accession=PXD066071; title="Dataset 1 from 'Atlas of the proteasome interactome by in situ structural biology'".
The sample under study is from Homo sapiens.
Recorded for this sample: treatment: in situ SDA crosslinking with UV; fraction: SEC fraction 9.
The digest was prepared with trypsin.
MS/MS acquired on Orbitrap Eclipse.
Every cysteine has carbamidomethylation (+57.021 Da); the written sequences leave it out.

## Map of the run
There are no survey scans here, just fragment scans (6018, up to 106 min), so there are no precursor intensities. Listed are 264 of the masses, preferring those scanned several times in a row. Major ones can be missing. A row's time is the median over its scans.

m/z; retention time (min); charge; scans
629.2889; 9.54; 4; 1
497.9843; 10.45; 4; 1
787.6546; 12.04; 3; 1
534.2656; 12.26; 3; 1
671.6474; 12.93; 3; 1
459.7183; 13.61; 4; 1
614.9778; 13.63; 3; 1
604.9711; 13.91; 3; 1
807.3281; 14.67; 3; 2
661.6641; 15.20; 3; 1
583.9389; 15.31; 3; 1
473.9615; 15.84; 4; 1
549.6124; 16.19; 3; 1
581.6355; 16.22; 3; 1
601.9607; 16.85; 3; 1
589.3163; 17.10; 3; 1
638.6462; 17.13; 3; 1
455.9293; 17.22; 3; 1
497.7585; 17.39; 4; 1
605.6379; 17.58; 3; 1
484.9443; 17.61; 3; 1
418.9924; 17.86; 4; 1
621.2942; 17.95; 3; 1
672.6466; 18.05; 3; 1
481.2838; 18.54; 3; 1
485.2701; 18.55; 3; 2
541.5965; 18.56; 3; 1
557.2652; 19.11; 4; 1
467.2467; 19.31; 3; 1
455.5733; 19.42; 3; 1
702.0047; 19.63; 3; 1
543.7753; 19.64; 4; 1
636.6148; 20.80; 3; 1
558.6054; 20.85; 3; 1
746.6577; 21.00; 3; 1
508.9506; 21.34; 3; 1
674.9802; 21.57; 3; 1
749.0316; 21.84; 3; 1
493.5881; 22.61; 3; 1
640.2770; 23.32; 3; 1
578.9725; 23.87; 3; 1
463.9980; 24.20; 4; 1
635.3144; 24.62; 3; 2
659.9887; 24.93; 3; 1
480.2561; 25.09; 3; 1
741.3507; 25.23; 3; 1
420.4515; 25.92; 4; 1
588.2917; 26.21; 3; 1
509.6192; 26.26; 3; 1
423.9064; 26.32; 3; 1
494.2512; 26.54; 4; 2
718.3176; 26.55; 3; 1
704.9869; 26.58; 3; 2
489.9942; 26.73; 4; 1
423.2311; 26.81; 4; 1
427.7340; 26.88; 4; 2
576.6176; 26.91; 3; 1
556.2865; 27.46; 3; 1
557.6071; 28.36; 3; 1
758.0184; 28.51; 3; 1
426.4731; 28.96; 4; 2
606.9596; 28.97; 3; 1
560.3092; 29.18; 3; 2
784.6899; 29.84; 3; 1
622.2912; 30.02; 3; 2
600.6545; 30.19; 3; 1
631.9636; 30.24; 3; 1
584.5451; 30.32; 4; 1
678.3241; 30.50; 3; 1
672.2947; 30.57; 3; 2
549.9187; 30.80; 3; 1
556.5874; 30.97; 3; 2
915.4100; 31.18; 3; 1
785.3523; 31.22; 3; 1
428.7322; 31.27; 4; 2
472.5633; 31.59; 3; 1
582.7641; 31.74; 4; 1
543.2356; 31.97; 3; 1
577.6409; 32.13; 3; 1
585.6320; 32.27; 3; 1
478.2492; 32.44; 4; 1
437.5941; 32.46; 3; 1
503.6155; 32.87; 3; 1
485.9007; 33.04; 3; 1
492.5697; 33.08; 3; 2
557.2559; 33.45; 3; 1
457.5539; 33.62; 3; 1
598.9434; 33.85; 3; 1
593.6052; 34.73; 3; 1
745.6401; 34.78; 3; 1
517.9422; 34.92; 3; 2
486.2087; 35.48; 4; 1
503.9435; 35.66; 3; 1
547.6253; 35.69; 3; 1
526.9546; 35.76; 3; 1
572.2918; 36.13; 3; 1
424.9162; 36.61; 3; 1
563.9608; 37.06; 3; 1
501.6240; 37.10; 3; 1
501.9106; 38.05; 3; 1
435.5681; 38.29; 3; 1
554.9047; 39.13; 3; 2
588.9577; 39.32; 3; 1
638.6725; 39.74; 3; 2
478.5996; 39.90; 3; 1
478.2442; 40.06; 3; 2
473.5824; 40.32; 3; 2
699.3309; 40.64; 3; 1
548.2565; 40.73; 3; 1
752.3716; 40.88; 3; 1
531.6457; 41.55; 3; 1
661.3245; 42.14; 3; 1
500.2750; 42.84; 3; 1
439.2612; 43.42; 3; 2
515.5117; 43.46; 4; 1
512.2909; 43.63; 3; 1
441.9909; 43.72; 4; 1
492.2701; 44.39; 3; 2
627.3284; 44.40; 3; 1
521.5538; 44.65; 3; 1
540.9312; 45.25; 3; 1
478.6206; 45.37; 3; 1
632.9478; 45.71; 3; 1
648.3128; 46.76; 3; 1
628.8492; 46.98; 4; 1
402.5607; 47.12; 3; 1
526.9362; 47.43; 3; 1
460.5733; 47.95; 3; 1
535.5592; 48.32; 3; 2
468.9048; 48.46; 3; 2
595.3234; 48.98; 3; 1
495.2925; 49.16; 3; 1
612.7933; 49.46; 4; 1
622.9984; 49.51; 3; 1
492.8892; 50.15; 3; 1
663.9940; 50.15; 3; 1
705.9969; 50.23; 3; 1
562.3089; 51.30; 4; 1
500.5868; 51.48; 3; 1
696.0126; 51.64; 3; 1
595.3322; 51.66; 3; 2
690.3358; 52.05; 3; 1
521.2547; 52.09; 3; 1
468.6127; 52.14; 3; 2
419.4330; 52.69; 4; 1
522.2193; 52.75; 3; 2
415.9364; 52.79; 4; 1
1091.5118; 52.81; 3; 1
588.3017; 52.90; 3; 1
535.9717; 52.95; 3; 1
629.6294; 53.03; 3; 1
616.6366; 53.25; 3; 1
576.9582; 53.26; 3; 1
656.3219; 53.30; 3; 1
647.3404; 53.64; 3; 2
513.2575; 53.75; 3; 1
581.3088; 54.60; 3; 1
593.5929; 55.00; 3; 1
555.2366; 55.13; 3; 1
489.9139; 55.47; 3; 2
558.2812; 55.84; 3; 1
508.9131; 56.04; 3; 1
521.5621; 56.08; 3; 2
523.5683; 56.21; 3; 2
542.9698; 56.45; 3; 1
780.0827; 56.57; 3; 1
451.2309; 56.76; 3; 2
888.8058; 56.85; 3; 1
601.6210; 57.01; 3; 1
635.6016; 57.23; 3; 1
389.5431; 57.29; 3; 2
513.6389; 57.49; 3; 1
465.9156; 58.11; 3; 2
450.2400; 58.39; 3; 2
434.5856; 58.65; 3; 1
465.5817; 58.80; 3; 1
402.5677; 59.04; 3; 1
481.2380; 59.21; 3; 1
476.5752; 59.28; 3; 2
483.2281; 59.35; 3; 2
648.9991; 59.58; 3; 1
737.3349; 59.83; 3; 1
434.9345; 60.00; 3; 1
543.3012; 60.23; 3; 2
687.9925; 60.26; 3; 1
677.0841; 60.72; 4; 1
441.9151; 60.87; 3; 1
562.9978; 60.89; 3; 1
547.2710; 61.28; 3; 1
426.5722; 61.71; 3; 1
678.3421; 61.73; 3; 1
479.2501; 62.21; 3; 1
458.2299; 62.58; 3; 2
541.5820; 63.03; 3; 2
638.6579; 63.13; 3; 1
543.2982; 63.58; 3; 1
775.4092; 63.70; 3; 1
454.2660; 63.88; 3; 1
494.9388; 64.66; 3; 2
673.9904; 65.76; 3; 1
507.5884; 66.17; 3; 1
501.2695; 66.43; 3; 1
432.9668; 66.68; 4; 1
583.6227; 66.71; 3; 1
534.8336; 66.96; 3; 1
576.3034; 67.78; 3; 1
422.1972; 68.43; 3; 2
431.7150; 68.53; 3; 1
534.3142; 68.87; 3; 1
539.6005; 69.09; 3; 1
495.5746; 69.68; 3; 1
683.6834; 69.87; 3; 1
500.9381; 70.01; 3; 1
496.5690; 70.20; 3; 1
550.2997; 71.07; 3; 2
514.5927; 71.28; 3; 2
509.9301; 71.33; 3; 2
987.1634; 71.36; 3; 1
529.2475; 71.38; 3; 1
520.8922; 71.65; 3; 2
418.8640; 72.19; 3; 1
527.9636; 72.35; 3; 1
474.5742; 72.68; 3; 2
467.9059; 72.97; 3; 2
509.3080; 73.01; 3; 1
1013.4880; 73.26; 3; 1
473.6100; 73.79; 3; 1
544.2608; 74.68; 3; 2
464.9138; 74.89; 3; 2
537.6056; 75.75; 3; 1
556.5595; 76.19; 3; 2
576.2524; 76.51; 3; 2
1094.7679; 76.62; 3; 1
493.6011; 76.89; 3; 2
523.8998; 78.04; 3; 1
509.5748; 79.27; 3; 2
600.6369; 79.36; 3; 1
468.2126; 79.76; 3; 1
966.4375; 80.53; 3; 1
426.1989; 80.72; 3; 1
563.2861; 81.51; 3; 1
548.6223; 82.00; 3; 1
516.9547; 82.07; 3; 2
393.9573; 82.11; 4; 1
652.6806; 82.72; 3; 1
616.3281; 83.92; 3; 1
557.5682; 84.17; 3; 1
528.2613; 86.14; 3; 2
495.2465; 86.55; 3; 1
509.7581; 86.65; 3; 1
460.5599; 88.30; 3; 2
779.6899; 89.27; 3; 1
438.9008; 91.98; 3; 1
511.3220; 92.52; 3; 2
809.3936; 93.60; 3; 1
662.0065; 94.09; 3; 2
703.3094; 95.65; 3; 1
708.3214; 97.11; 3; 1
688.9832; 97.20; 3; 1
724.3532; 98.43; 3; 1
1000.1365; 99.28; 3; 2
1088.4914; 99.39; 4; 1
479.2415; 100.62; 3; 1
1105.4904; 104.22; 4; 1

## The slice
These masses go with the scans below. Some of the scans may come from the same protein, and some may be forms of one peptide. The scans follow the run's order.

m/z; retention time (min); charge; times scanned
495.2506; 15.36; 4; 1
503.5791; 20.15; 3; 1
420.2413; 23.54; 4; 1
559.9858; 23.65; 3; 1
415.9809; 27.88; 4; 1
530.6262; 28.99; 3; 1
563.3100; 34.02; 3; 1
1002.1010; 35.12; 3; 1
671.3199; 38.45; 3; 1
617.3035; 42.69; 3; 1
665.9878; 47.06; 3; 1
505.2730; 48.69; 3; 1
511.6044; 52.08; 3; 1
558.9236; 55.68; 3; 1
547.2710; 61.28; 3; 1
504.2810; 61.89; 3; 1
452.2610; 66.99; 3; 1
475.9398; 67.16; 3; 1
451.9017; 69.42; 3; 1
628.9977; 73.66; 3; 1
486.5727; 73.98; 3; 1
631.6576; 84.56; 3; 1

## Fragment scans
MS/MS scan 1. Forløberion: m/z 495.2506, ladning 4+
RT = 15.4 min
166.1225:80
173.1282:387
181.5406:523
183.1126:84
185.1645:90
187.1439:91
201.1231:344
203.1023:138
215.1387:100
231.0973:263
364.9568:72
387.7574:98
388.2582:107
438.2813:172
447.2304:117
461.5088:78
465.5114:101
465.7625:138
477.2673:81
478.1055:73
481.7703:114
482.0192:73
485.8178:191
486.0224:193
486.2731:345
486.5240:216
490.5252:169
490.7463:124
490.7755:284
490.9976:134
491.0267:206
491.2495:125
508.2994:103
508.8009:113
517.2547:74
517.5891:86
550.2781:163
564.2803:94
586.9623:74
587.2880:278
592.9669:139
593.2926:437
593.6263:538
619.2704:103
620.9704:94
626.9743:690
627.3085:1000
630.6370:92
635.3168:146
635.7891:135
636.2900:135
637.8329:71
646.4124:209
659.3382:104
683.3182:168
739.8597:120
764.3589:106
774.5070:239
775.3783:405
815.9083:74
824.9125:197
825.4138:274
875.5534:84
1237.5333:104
Likeliest peptide: VTEVALKGEGTEEAECKK
Confidence in the match: 0.99
What each peak is: 627.3085 is y17^3 13C | 626.9743 is y17^3 | 593.6263 is y16^3 13C | 593.2926 is y16^3 | 775.3783 is y14^2 | 173.1282 is a2 | 201.1231 is b2 | 825.4138 is y15^2 13C | 824.9125 is y15^2 | 683.3182 is y12^2 | 550.2781 is y15^3 | 635.3168 is y5 | 490.9976 is precursor-17^4 | 491.2495 is precursor-17^4 13C | 490.7463 is precursor-18^4 | 739.8597 is y13^2 | 764.3589 is y6 | 1237.5333 is y11 | 619.2704 is y11^2 | 564.2803 is y4 | 517.5891 is y14^3 13C | 183.1126 is b2-18 | 815.9083 is y15-18^2 | 517.2547 is y14^3

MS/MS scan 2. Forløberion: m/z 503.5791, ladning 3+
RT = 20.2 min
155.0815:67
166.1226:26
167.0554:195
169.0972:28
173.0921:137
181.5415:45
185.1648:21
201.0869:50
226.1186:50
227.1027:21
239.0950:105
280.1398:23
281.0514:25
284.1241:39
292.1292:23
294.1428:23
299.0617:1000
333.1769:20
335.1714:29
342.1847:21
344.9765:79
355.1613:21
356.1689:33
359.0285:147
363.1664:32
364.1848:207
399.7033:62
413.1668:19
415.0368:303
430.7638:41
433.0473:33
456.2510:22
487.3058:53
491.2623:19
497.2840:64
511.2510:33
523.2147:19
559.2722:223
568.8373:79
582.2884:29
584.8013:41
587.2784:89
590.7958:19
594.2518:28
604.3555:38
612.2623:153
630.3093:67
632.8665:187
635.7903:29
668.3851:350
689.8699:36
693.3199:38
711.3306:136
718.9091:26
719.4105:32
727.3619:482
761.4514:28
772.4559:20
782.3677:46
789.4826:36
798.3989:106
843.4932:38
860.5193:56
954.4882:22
Likeliest peptide: AEAGPEGVAPAPEGEK
Confidence in the match: 0.99
What each peak is: 727.3619 is y7 | 559.2722 is y5 | 364.1848 is y7^2 | 612.2623 is b7 | 173.0921 is a2 | 711.3306 is b8 | 798.3989 is y8 | 630.3093 is y6 | 399.7033 is y8^2 | 201.0869 is b2 | 226.1186 is int. AGP | 782.3677 is b9 | 284.1241 is int. GPE | 693.3199 is b8-18 | 582.2884 is y12-17^2 | 594.2518 is b7-18 | 280.1398 is y5^2 | 954.4882 is y10 | 355.1613 is int. EAGP | 333.1769 is y3 | 413.1668 is int. PEGE | 590.7958 is y12^2

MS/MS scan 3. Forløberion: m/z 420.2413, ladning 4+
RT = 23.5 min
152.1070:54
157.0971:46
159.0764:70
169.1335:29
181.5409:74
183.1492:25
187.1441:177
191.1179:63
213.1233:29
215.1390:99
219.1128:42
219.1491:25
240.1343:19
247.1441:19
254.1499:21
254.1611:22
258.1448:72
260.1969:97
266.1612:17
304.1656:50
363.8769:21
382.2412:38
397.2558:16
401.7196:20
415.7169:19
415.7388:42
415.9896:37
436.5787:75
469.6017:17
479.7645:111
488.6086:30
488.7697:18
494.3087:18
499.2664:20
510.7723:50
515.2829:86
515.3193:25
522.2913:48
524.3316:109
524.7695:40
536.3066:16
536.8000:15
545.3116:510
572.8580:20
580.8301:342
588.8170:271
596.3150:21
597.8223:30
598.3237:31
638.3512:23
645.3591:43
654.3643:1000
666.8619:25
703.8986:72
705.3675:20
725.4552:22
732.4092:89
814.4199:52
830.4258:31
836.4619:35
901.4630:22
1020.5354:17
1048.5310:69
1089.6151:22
Likeliest peptide: LTGVFAPRPSTGPHKL
Confidence in the match: 0.99
What each peak is: 654.3643 is y12^2 | 545.3116 is y10^2 | 580.8301 is y11^2 | 187.1441 is a2 | 215.1390 is b2 | 260.1969 is y2 | 732.4092 is y14^2 | 436.5787 is y12^3 | 703.8986 is y13^2 | 258.1448 is int. TGV | 159.0764 is int. TG | 191.1179 is int. FA-28 | 304.1656 is int. GVF | 522.2913 is y15^3 | 157.0971 is int. GV | 645.3591 is y12-18^2 | 219.1128 is int. FA | 415.7388 is precursor-18^4 | 415.9896 is precursor-18^4 13C | 836.4619 is y8 | 488.6086 is y14^3 | 254.1611 is int. PR | 1089.6151 is y10 | 363.8769 is y10^3 | 596.3150 is int. PRPSTG | 254.1499 is b3-18 | 240.1343 is int. TGV-18 | 247.1441 is y7^3 | 494.3087 is y4 | 469.6017 is y13^3 | 266.1612 is int. HK | 536.3066 is y10-18^2 | 397.2558 is y3 | 536.8000 is y10-17^2

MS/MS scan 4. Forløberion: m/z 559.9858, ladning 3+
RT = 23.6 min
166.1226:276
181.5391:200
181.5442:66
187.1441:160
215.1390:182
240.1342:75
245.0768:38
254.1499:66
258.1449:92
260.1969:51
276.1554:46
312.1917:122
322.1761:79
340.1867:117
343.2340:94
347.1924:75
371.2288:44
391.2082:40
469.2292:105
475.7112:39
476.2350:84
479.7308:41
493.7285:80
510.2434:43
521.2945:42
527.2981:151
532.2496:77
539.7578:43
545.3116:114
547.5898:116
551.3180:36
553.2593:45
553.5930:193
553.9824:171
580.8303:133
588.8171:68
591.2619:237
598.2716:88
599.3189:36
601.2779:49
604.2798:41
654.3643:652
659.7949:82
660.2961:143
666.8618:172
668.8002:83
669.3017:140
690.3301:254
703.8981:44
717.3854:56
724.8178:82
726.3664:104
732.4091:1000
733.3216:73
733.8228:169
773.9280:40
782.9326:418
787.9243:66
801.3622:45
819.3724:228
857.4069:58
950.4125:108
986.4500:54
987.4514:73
The same neutral mass as scan 3, at another charge and at about the same time. The peaks in common include that scan's b2, y2, y10^2, y11^2, y12^2, y13^2 and y14^2.
Likeliest peptide: LTGVFAPRPSTGPHKL
Confidence in the match: 0.99
What each peak is: 732.4091 is y14^2 | 654.3643 is y12^2 | 782.9326 is y15^2 | 215.1390 is b2 | 553.9824 is precursor-18^3 | 187.1441 is a2 | 580.8303 is y11^2 | 545.3116 is y10^2 | 343.2340 is a4 | 258.1449 is int. TGV | 240.1342 is int. TGV-18 | 254.1499 is b3-18 | 260.1969 is y2 | 371.2288 is b4 | 703.8981 is y13^2 | 773.9280 is b15^2

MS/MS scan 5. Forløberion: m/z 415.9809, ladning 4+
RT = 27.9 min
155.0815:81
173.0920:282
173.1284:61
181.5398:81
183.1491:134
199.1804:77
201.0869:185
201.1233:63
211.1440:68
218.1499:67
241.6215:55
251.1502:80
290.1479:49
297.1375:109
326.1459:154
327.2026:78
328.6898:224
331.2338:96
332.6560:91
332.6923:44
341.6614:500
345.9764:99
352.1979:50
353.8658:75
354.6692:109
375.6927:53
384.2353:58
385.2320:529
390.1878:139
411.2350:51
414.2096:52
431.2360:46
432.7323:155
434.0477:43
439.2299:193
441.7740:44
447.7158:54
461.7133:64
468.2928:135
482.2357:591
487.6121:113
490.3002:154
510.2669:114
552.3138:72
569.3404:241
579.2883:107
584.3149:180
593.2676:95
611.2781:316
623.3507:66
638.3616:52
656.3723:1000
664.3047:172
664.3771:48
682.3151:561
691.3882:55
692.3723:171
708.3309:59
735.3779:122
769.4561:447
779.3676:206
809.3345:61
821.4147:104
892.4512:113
Likeliest peptide: unknown

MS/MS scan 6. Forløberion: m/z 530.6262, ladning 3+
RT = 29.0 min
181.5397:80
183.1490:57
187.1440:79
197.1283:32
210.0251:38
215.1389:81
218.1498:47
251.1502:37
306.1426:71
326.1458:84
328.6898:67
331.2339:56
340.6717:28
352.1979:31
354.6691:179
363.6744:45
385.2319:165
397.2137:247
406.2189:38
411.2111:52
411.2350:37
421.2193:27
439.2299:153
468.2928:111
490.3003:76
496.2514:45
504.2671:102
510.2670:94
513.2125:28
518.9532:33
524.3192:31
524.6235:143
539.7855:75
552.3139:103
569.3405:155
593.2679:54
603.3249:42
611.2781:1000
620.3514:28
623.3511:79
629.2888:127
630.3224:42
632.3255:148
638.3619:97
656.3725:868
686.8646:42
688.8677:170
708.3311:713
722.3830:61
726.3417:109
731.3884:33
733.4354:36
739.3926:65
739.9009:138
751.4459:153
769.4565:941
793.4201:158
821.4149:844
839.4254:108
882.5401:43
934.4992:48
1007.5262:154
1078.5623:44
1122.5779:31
Likeliest peptide: LSSSAIPHLHSEALK
Confidence in the match: 0.40
Other possibilities: none of these (0.60)
What each peak is: 397.2137 is b8^2 | 793.4201 is b8 | 524.6235 is precursor-18^3 | 722.3830 is b14^2 | 331.2339 is y3 | 686.8646 is y13-17^2 | 630.3224 is b12^2

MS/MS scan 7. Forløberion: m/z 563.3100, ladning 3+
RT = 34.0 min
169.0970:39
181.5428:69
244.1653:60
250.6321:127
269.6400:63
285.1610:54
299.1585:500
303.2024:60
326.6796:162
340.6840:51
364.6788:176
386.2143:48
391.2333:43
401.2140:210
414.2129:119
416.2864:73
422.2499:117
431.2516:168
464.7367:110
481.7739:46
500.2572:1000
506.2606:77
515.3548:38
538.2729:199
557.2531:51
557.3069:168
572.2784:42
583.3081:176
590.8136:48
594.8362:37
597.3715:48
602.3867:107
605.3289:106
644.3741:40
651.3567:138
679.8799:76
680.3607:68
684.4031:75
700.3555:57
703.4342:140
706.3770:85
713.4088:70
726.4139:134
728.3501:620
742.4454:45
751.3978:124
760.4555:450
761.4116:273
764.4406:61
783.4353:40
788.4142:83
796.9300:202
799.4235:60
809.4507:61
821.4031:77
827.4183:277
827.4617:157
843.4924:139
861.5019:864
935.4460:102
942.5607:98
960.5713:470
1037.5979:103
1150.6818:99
Likeliest peptide: RTQNPMVTGTSVLGVK
Confidence in the match: 0.99
What each peak is: 500.2572 is b4 | 861.5019 is y9 | 728.3501 is b6 | 299.1585 is b5^2 | 960.5713 is y10 | 760.4555 is y8 | 827.4183 is b7 | 364.6788 is b6^2 | 431.2516 is y9^2 | 557.3069 is precursor-18^3 | 703.4342 is y7 | 843.4924 is y9-18 | 250.6321 is b4^2 | 414.2129 is b7^2 | 422.2499 is y9-18^2 | 464.7367 is b8^2 | 602.3867 is y6 | 942.5607 is y10-18 | 416.2864 is y4 | 799.4235 is a7 | 303.2024 is y3 | 700.3555 is a6 | 386.2143 is b3 | 742.4454 is y8-18 | 515.3548 is y5 | 594.8362 is y12^2

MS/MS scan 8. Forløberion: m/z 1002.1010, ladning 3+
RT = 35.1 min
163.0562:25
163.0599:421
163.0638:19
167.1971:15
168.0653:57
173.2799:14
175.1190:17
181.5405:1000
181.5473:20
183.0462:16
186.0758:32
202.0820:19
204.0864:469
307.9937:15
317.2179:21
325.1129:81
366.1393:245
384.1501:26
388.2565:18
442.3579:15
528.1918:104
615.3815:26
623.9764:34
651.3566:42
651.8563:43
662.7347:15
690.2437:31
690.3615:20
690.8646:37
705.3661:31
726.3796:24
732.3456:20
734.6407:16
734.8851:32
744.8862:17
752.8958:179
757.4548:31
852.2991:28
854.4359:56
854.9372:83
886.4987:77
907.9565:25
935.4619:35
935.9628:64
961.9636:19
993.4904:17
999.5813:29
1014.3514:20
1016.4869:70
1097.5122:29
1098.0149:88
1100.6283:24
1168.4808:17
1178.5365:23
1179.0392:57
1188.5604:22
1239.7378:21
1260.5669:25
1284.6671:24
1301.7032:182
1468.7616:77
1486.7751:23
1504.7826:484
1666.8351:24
Likeliest peptide: N(HexNAc2Hex8)STIEAANLAGLK
Confidence in the match: 0.90
What each peak is: 1504.7826 is Y1 | 204.0864 is HexNAc oxonium | 366.1393 is HexHexNAc oxonium | 1301.7032 is Y0 | 752.8958 is Y1^2 | 528.1918 is Hex2HexNAc oxonium | 854.9372 is Y2^2 13C | 886.4987 is y9 | 1016.4869 is Y4^2 | 935.9628 is Y3^2 13C | 168.0653 is HexNAc-2H2O oxonium | 854.4359 is Y2^2 | 651.8563 is Y0^2 13C | 651.3566 is Y0^2 | 935.4619 is Y3^2 | 623.9764 is Y3^3 | 186.0758 is HexNAc-H2O oxonium | 757.4548 is y8 | 1097.5122 is Y5^2 | 999.5813 is y10 | 615.3815 is y6 | 1100.6283 is y11 | 317.2179 is y3 | 202.0820 is b2 | 388.2565 is y4

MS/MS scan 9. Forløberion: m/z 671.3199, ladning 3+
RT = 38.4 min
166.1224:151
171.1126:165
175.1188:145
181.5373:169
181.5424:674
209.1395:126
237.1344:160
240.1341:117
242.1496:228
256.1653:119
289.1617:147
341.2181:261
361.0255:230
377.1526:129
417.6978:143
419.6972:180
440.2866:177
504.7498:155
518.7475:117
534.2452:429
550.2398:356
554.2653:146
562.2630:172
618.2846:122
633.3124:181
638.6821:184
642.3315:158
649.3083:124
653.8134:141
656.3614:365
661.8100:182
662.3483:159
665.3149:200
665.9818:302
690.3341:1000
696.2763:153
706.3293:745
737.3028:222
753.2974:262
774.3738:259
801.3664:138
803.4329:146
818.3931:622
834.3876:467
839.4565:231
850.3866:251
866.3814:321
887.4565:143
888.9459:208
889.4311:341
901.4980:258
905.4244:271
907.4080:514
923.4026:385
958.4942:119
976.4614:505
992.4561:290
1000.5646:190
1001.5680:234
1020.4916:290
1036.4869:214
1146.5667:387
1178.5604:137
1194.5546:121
Likeliest peptide: GRDGYM(ox)GIGLSAQGVNMNR
Confidence in the match: 0.99
What each peak is: 690.3341 is y6 | 818.3931 is y7 | 976.4614 is y9 | 534.2452 is y4 | 1146.5667 is y11 | 923.4026 is b9 | 889.4311 is y8 | 866.3814 is b8 | 753.2974 is b7 | 341.2181 is int. GIGL | 1036.4869 is b10 | 665.3149 is precursor-18^3 | 661.8100 is b13^2 | 633.3124 is y5 | 562.2630 is b11^2 | 696.2763 is b6 | 289.1617 is y2 | 175.1188 is y1 | 801.3664 is y7-17 | 377.1526 is b7^2 | 1194.5546 is b12 | 518.7475 is b10^2

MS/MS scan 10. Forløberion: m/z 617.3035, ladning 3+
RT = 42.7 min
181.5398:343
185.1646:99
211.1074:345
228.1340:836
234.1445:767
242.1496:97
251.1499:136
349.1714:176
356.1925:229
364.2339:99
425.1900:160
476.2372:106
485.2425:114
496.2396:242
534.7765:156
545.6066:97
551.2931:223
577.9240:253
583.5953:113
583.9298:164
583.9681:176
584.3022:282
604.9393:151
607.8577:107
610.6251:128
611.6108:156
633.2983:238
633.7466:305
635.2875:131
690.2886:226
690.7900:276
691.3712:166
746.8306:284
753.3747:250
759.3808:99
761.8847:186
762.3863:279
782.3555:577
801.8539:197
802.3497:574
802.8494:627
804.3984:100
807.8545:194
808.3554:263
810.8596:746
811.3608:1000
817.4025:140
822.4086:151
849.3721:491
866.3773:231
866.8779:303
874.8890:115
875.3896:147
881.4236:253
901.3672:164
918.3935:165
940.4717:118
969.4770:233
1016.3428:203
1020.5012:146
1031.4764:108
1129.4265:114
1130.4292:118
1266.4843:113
Likeliest peptide: ERPPAPSSFVFQ(deam)EETK
Confidence in the match: 0.75
Other possibilities: none of these (0.25)
What each peak is: 782.3555 is y6 | 881.4236 is y7 | 969.4770 is b9 | 551.2931 is b5 | 534.7765 is b10^2 | 822.4086 is b8 | 635.2875 is y5 | 485.2425 is b9^2 | 476.2372 is b9-18^2 | 804.3984 is b8-18

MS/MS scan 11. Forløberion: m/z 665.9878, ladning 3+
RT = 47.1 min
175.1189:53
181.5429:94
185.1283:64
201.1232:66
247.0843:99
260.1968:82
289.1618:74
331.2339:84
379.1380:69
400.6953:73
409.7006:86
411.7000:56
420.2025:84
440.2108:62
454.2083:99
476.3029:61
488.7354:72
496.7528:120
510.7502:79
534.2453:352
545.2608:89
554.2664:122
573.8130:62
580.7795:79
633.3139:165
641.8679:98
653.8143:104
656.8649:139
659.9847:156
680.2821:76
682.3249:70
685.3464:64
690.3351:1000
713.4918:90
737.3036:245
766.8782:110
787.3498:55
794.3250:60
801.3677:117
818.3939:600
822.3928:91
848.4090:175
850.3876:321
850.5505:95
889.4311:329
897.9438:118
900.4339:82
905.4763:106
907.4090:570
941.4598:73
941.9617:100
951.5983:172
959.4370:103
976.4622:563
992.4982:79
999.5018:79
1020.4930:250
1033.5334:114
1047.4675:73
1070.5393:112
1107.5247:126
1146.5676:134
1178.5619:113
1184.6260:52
Against scan 9, this peptide measures about 16.00 Da lighter. Shared peaks include that scan's y2, y4, y5, y6, y7, y8, y9 and y11. Shifted by that mass: scan 9's b6 to 680.2821, b7 to 737.3036, b8 to 850.3876, b9 to 907.4090, b10 to 1020.4930.
Likeliest peptide: GRDGYMGIGLSAQGVNMNR
Confidence in the match: 0.99
What each peak is: 690.3351 is y6 | 818.3939 is y7 | 907.4090 is b9 | 976.4622 is y9 | 534.2453 is y4 | 889.4311 is y8 | 850.3876 is b8 | 1020.4930 is b10 | 737.3036 is b7 | 633.3139 is y5 | 659.9847 is precursor-18^3 | 1146.5676 is y11 | 1107.5247 is b11 | 554.2664 is b11^2 | 801.3677 is y7-17 | 1178.5619 is b12 | 653.8143 is b13^2 | 959.4370 is y9-17 | 454.2083 is b9^2 | 822.3928 is a8 | 545.2608 is b11-18^2 | 409.7006 is y7^2 | 420.2025 is y3 | 992.4982 is a10 | 510.7502 is b10^2 | 580.7795 is b12-18^2 | 680.2821 is b6 | 289.1618 is y2 | 488.7354 is y9^2 | 682.3249 is b14^2 | 201.1232 is int. LS | 175.1189 is y1

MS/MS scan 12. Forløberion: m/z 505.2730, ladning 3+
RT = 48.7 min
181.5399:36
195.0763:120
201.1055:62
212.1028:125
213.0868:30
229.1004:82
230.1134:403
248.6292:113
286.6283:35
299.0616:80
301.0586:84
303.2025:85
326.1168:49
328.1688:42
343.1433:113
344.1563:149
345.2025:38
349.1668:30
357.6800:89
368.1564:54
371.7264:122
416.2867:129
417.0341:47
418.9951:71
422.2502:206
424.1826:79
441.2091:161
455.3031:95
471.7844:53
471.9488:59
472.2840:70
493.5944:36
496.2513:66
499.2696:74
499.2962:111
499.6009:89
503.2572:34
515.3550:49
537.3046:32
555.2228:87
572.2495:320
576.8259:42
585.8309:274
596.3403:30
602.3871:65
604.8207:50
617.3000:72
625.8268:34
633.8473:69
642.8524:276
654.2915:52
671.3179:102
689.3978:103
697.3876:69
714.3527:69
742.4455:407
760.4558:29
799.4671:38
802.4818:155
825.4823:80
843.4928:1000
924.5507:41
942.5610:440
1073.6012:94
Against scan 7, the neutral mass is about 174.11 Da lighter. Recurring here: that scan's y3, y4, y5 and y6.
Likeliest peptide: TQNPMVTGT(-h2o)SVLGVK
Confidence in the match: 0.85
Other possibilities: none of these (0.15)
What each peak is: 843.4928 is y9 | 942.5610 is y10 | 742.4455 is y8 | 230.1134 is b2 | 572.2495 is b5 | 642.8524 is y13^2 | 585.8309 is y12^2 | 422.2502 is y9^2 | 441.2091 is b4 | 344.1563 is b3 | 416.2867 is y4 | 212.1028 is b2-18 | 371.7264 is y8^2 | 343.1433 is int. NPM | 671.3179 is b6 | 1073.6012 is y11 | 499.6009 is precursor-17^3 | 555.2228 is b5-17 | 303.2025 is y3 | 229.1004 is int. PM | 825.4823 is y9-18 | 424.1826 is b4-17 | 499.2696 is precursor-18^3 | 633.8473 is y13-18^2 | 602.3871 is y6 | 201.1055 is int. PM-28 | 471.7844 is y10^2 | 654.2915 is b6-17 | 515.3550 is y5 | 328.1688 is int. PMV | 576.8259 is y12-18^2 | 924.5507 is y10-18 | 537.3046 is y11^2 | 213.0868 is b2-17

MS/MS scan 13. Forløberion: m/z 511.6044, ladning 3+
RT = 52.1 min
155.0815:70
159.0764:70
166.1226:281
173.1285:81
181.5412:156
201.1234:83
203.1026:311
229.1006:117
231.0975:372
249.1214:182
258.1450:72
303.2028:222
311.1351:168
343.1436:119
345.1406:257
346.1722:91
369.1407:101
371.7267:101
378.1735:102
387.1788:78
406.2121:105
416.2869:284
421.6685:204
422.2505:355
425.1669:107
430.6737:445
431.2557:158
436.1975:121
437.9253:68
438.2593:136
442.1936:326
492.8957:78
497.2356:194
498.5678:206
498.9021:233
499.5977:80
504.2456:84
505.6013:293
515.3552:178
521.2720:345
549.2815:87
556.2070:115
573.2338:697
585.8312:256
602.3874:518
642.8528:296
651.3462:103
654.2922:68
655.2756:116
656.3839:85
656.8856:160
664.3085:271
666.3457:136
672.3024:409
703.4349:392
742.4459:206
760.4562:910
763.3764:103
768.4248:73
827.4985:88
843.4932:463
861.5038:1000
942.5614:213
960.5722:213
Compared with scan 12, the neutral mass is about 18.99 Da heavier. The peaks in common include scan 12's y3, y4, y5 and y6.
Likeliest peptide: TQ(deam)NPMVTGTSVLGVK
Confidence in the match: 0.95
What each peak is: 861.5038 is y9 | 760.4562 is y8 | 573.2338 is b5 | 602.3874 is y6 | 843.4932 is y9-18 | 672.3024 is b6 | 703.4349 is y7 | 231.0975 is b2 | 422.2505 is y9-18^2 | 442.1936 is b4 | 203.1026 is a2 | 642.8528 is y13-18^2 | 505.6013 is precursor-18^3 | 416.2869 is y4 | 345.1406 is b3 | 585.8312 is y12-18^2 | 303.2028 is y3 | 942.5614 is y10-18 | 960.5722 is y10 | 742.4459 is y8-18 | 515.3552 is y5 | 431.2557 is y9^2 | 343.1436 is int. NPM | 229.1006 is int. PM | 655.2756 is b6-17 | 556.2070 is b5-17 | 425.1669 is b4-17 | 371.7267 is y8-18^2 | 201.1234 is int. VT | 173.1285 is int. VT-28 | 258.1450 is int. VTG | 159.0764 is int. TG | 654.2922 is b6-18

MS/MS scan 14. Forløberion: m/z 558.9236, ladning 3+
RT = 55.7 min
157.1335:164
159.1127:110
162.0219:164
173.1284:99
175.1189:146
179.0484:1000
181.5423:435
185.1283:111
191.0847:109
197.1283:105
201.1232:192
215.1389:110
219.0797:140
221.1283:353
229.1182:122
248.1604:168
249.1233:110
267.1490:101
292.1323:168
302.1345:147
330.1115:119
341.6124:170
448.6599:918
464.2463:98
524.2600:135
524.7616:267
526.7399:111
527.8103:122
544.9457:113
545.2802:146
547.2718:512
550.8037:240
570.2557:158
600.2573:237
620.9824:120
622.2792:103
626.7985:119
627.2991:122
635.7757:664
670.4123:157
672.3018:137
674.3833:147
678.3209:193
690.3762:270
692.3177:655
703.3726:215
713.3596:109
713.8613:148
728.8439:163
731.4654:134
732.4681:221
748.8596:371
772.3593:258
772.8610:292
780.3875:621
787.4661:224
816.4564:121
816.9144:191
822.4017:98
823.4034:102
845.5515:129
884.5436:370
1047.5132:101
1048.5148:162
Likeliest peptide: MSIFGHSMGGHGALIC
Confidence in the match: 0.99
What each peak is: 179.0484 is y1 | 635.7757 is b13^2 | 692.3177 is b14^2 | 748.8596 is b15^2 | 772.8610 is y15^2 13C | 772.3593 is y15^2 | 600.2573 is b12^2 | 292.1323 is y2 | 728.8439 is y14^2 | 570.2557 is y11^2 | 219.0797 is b2 | 672.3018 is y13^2 | 191.0847 is a2

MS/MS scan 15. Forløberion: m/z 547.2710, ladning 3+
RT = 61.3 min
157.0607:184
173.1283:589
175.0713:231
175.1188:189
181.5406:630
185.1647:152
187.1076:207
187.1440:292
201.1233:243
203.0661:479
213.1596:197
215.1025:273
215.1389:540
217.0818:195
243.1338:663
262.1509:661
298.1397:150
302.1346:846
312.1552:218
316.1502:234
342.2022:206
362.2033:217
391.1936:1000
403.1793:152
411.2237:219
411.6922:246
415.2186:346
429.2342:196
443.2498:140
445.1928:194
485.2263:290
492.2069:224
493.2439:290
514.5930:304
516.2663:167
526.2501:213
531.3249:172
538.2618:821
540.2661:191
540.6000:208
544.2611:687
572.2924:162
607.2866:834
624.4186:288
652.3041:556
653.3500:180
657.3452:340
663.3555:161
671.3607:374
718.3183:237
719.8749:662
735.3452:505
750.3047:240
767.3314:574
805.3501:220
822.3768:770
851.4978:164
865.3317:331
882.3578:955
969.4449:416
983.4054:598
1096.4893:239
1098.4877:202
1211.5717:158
Likeliest peptide: VDTILEFSQNMNTK
Confidence in the match: 0.99
What each peak is: 607.2866 is y5 | 822.3768 is y7 | 735.3452 is y6 | 969.4449 is y8 | 671.3607 is b6 | 493.2439 is y4 | 485.2263 is y8^2 | 215.1025 is b2 | 411.6922 is y7^2 | 718.3183 is y6-17 | 316.1502 is b3 | 492.2069 is int. EFSQ | 805.3501 is y7-17 | 411.2237 is b4-18 | 362.2033 is y3 | 187.1076 is a2 | 1098.4877 is y9 | 429.2342 is b4 | 653.3500 is b6-18 | 1211.5717 is y10 | 403.1793 is y7-17^2 | 298.1397 is b3-18 | 443.2498 is int. DTIL

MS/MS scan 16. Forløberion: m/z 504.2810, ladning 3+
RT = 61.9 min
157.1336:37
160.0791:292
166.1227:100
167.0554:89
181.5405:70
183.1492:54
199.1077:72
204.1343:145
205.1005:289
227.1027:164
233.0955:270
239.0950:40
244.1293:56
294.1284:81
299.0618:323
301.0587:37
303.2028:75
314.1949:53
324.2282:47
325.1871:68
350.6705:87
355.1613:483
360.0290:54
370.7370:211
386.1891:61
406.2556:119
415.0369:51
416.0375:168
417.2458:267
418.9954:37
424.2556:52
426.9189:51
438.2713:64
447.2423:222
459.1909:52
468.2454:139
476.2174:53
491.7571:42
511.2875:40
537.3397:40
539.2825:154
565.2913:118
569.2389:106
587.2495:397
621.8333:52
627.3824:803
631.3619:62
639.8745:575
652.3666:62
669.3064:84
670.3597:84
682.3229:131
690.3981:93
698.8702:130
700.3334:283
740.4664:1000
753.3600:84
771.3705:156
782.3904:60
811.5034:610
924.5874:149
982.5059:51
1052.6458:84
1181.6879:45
Likeliest peptide: LGPLFSLLNENHR as its M+1 isotope
Confidence in the match: 0.80
Other possibilities: none of these (0.20)
What each peak is: 205.1005 is y3-17^2 | 447.2423 is y11^3 | 698.8702 is y12^2 | 565.2913 is y9^2 | 670.3597 is y11^2 | 669.3064 is y5 | 782.3904 is y6 | 621.8333 is y10^2 | 982.5059 is y8 | 491.7571 is y8^2

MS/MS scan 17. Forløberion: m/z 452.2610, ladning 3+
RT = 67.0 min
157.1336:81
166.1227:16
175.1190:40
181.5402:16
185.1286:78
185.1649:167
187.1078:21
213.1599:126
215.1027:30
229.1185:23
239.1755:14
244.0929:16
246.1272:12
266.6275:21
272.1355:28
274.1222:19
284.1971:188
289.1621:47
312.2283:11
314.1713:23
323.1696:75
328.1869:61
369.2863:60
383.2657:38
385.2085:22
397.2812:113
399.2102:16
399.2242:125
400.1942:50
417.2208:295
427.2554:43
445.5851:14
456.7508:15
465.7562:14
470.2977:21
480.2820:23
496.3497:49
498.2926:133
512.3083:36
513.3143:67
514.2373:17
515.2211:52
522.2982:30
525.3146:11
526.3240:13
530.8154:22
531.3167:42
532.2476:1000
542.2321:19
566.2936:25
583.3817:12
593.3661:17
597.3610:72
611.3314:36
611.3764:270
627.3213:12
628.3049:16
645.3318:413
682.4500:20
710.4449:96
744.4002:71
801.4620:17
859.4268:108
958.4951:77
Likeliest peptide: LVAIVDVIDQNR
Confidence in the match: 0.99
What each peak is: 532.2476 is y4 | 645.3318 is y5 | 417.2208 is y3 | 611.3764 is b6 | 284.1971 is b3 | 185.1649 is a2 | 213.1599 is b2 | 399.2242 is int. AIVD | 397.2812 is b4 | 859.4268 is y7 | 710.4449 is b7 | 157.1336 is int. AI-28 | 185.1286 is int. AI | 958.4951 is y8 | 323.1696 is y5^2 | 744.4002 is y6 | 328.1869 is int. IVD | 369.2863 is a4 | 515.2211 is y4-17 | 400.1942 is y3-17 | 496.3497 is b5 | 289.1621 is y2 | 427.2554 is int. IVDV | 175.1190 is y1 | 383.2657 is int. VAIV | 215.1027 is int. VD | 272.1355 is y2-17 | 314.1713 is int. VDV | 229.1185 is int. ID | 187.1078 is int. VD-28 | 266.6275 is y4^2 | 682.4500 is a7 | 593.3661 is b6-18 | 514.2373 is y4-18 | 399.2102 is y3-18 | 628.3049 is y5-17 | 244.0929 is int. DQ | 583.3817 is a6 | 627.3213 is y5-18

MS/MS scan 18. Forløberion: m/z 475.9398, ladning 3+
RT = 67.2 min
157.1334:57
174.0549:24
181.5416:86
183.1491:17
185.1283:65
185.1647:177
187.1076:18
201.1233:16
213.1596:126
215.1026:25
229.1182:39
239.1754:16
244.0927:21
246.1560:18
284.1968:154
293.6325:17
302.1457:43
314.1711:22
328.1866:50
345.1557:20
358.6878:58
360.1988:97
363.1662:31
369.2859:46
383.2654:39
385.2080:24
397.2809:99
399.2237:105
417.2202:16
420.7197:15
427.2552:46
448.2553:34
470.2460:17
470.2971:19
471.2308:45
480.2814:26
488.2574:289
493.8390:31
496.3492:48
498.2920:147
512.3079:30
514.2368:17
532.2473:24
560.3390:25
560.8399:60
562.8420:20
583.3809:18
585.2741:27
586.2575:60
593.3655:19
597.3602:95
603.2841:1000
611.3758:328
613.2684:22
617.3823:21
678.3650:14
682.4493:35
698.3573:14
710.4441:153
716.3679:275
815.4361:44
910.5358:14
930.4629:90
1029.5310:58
Against scan 17, the neutral mass is about 71.04 Da heavier. Shared peaks include scan 17's b2, b3, b4, b5, b6 and b7. Moved by the same mass, divided by the ion's charge: that scan's y1 to 246.1560 (y2 here), y2 to 360.1988 (y3 here), y3 to 488.2574 (y4 here), y4 to 603.2841 (y5 here), y4^2 to 302.1457 (y5^2 here).
Likeliest peptide: LVAIVDVIDQNRA
Confidence in the match: 0.99
What each peak is: 603.2841 is y5 | 611.3758 is b6 | 488.2574 is y4 | 716.3679 is y6 | 185.1647 is a2 | 284.1968 is b3 | 710.4441 is b7 | 213.1596 is b2 | 399.2237 is int. AIVD | 397.2809 is b4 | 360.1988 is y3 | 930.4629 is y8 | 185.1283 is int. AI | 586.2575 is y5-17 | 1029.5310 is y9 | 358.6878 is y6^2 | 157.1334 is int. AI-28 | 328.1866 is int. IVD | 496.3492 is b5 | 369.2859 is a4 | 427.2552 is int. IVDV | 471.2308 is y4-17 | 815.4361 is y7 | 302.1457 is y5^2 | 229.1182 is int. ID | 383.2654 is int. VAIV | 682.4493 is a7 | 585.2741 is y5-18 | 215.1026 is int. VD | 314.1711 is int. VDV | 244.0927 is int. DQ | 593.3655 is b6-18 | 583.3809 is a6 | 187.1076 is int. VD-28 | 246.1560 is y2 | 470.2460 is y4-18 | 514.2368 is int. DQNR | 293.6325 is y5-17^2 | 201.1233 is int. ID-28 | 698.3573 is y6-18

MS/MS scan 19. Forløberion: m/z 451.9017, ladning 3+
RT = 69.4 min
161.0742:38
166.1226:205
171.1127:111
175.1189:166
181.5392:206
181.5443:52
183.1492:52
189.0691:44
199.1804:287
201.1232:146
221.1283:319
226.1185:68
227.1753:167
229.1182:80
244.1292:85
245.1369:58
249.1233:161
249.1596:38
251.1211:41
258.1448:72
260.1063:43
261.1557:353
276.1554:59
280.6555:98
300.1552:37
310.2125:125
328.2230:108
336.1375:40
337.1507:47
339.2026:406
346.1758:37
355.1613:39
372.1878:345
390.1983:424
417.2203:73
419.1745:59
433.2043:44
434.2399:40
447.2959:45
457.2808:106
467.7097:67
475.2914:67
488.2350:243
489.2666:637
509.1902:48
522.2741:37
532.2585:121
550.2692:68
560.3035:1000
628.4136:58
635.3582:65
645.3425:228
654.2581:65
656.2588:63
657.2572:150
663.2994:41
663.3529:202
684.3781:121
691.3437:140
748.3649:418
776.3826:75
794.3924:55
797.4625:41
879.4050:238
Likeliest peptide: LLTFMGMAVENK
Confidence in the match: 0.99
What each peak is: 560.3035 is y5 | 489.2666 is y4 | 390.1983 is y3 | 748.3649 is y7 | 261.1557 is y2 | 372.1878 is y3-18 | 221.1283 is int. TF-28 | 199.1804 is a2 | 879.4050 is y8 | 645.3425 is b6-18 | 663.3529 is b6 | 227.1753 is b2 | 249.1233 is int. TF | 201.1232 is int. VE-28 | 691.3437 is y6 | 310.2125 is b3-18 | 171.1127 is int. AV | 328.2230 is b3 | 457.2808 is b4-18 | 280.6555 is y5^2 | 244.1292 is y2-17 | 229.1182 is int. VE | 776.3826 is b7-18 | 475.2914 is b4 | 635.3582 is a6 | 245.1369 is y4^2 | 794.3924 is b7 | 447.2959 is a4 | 189.0691 is int. MG | 260.1063 is int. GMA | 336.1375 is int. FMG | 161.0742 is int. MG-28 | 346.1758 is y6^2 | 300.1552 is int. AVE

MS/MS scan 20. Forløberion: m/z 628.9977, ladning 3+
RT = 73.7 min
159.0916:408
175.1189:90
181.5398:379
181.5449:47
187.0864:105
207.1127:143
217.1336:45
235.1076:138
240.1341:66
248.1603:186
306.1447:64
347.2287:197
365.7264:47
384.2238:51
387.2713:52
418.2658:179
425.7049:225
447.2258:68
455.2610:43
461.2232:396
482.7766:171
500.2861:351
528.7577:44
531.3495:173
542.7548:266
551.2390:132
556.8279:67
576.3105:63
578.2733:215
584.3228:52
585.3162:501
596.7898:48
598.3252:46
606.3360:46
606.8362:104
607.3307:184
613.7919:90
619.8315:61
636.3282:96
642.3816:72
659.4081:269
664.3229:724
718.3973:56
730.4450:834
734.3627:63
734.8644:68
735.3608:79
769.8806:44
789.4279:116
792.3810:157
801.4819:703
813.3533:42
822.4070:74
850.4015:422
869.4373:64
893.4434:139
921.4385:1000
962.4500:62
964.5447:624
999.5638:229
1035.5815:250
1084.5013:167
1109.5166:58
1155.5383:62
Likeliest peptide: RCSFLWAYAAQLAVTK
Confidence in the match: 0.99
What each peak is: 921.4385 is b7 | 730.4450 is y7 | 664.3229 is b5 | 801.4819 is y8 | 964.5447 is y9 | 850.4015 is b6 | 159.0916 is W immonium | 461.2232 is b7^2 | 659.4081 is y6 | 542.7548 is b8^2 | 1035.5815 is y10 | 425.7049 is b6^2 | 578.2733 is b9^2 | 347.2287 is y3 | 248.1603 is y2 | 418.2658 is y4 | 531.3495 is y5 | 482.7766 is y9^2 | 1084.5013 is b8 | 207.1127 is int. SF-28 | 893.4434 is a7 | 235.1076 is int. SF | 551.2390 is b4 | 636.3282 is a5 | 613.7919 is b10^2 | 735.3608 is b12^2 13C2 | 822.4070 is a6 | 642.3816 is y6-17 | 734.8644 is b12^2 13C | 306.1447 is int. AYA | 734.3627 is b12^2 | 1155.5383 is b9 | 384.2238 is int. AAQL | 365.7264 is y7^2 | 769.8806 is b13^2

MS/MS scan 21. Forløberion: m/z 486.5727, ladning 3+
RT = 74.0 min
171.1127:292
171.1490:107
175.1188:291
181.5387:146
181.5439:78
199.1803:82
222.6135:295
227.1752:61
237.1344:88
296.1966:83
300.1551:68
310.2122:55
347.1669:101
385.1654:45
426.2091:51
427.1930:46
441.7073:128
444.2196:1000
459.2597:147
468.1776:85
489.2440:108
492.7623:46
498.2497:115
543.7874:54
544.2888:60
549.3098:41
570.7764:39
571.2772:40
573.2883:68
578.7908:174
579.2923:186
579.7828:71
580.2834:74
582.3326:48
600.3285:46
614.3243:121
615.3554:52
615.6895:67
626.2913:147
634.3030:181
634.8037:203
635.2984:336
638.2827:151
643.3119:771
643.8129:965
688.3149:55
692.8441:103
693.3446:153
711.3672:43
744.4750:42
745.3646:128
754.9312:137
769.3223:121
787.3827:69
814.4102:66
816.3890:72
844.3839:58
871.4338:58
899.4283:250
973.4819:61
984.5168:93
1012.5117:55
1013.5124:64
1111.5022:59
Likeliest peptide: unassigned

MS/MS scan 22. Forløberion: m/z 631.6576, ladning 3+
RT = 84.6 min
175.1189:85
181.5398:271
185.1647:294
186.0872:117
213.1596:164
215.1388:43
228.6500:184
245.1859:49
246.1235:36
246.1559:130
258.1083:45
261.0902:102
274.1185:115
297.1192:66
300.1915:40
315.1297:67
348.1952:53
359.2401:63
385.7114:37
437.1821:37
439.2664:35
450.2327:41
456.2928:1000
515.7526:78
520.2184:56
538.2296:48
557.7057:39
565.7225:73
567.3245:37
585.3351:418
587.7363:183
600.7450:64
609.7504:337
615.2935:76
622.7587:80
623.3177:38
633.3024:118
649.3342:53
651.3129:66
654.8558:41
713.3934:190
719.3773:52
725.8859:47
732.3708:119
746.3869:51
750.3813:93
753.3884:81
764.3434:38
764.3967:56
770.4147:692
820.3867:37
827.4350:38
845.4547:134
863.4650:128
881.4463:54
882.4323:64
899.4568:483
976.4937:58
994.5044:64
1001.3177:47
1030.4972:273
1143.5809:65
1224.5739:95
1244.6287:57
Likeliest peptide: LVSWYTLMEGQEPIAR
Confidence in the match: 0.99
What each peak is: 456.2928 is y4 | 770.4147 is y7 | 899.4568 is y8 | 585.3351 is y5 | 185.1647 is a2 | 1030.4972 is y9 | 713.3934 is y6 | 228.6500 is y4^2 | 213.1596 is b2 | 845.4547 is b7-18 | 246.1559 is y2 | 863.4650 is b7 | 732.3708 is b6-18 | 186.0872 is int. GQ | 274.1185 is int. SW | 261.0902 is int. ME | 750.3813 is b6 | 175.1189 is y1 | 753.3884 is y7-17 | 515.7526 is y9^2 | 315.1297 is int. EGQ | 297.1192 is int. EGQ-18 | 1143.5809 is y10 | 994.5044 is b8 | 882.4323 is y8-17 | 359.2401 is y3 | 976.4937 is b8-18 | 1244.6287 is y11 | 881.4463 is y8-18 | 348.1952 is y6-18^2 | 649.3342 is b5 | 538.2296 is int. SWYT | 258.1083 is int. QE | 215.1388 is int. TL | 450.2327 is y8^2 | 300.1915 is b3 | 437.1821 is int. SWY | 567.3245 is y5-18 | 385.7114 is y7^2 | 246.1235 is int. SW-28 | 439.2664 is y4-17

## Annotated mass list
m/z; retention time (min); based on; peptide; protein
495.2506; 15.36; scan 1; VTEVALKGEGTEEAECKK; AKAP12
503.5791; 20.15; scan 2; AEAGPEGVAPAPEGEK; HYOU1
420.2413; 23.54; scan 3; LTGVFAPRPSTGPHKL; RPS4X (or a close relative)
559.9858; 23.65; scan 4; LTGVFAPRPSTGPHKL; RPS4X (or a close relative)
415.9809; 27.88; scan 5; unlabelled; -
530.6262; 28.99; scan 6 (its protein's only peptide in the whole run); LSSSAIPHLHSEALK (only a guess); VPS8, if the peptide is right (rests on one peptide)
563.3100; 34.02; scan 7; RTQNPMVTGTSVLGVK; PSMB4
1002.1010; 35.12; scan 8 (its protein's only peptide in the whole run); N(HexNAc2Hex8)STIEAANLAGLK; HSPA13 (rests on one peptide)
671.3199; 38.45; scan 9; GRDGYM(ox)GIGLSAQGVNMNR; RANBP9 (or a close relative)
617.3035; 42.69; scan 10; ERPPAPSSFVFQ(deam)EETK (uncertain); AKAP12, if the peptide is right
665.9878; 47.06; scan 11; GRDGYMGIGLSAQGVNMNR; RANBP9 (or a close relative)
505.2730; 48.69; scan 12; TQNPMVTGT(-h2o)SVLGVK; PSMB4
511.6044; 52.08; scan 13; TQ(deam)NPMVTGTSVLGVK; PSMB4
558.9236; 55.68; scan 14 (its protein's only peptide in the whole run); MSIFGHSMGGHGALIC; ESD (rests on one peptide)
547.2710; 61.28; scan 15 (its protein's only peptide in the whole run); VDTILEFSQNMNTK; XPO1 (rests on one peptide)
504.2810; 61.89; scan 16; LGPLFSLLNENHR as its M+1 isotope (uncertain); PSMD5, if the peptide is right
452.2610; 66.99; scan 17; LVAIVDVIDQNR; RPL14
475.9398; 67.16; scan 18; LVAIVDVIDQNRA; RPL14
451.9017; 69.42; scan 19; LLTFMGMAVENK; EIF3M
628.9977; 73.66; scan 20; RCSFLWAYAAQLAVTK; UBR7
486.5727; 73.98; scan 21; unlabelled; -
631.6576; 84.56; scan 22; LVSWYTLMEGQEPIAR; USP15

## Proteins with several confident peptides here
- Scans 7, 12 and 13: 2 peptides of Proteasome subunit beta type-4 (PSMB4, P28070). These scans cover residues 45-60 of its 264 residues.
- Scans 17 and 18: 2 peptides of Large ribosomal subunit protein eL14 (RPL14, P50914). These scans cover residues 24-36 of its 215 residues.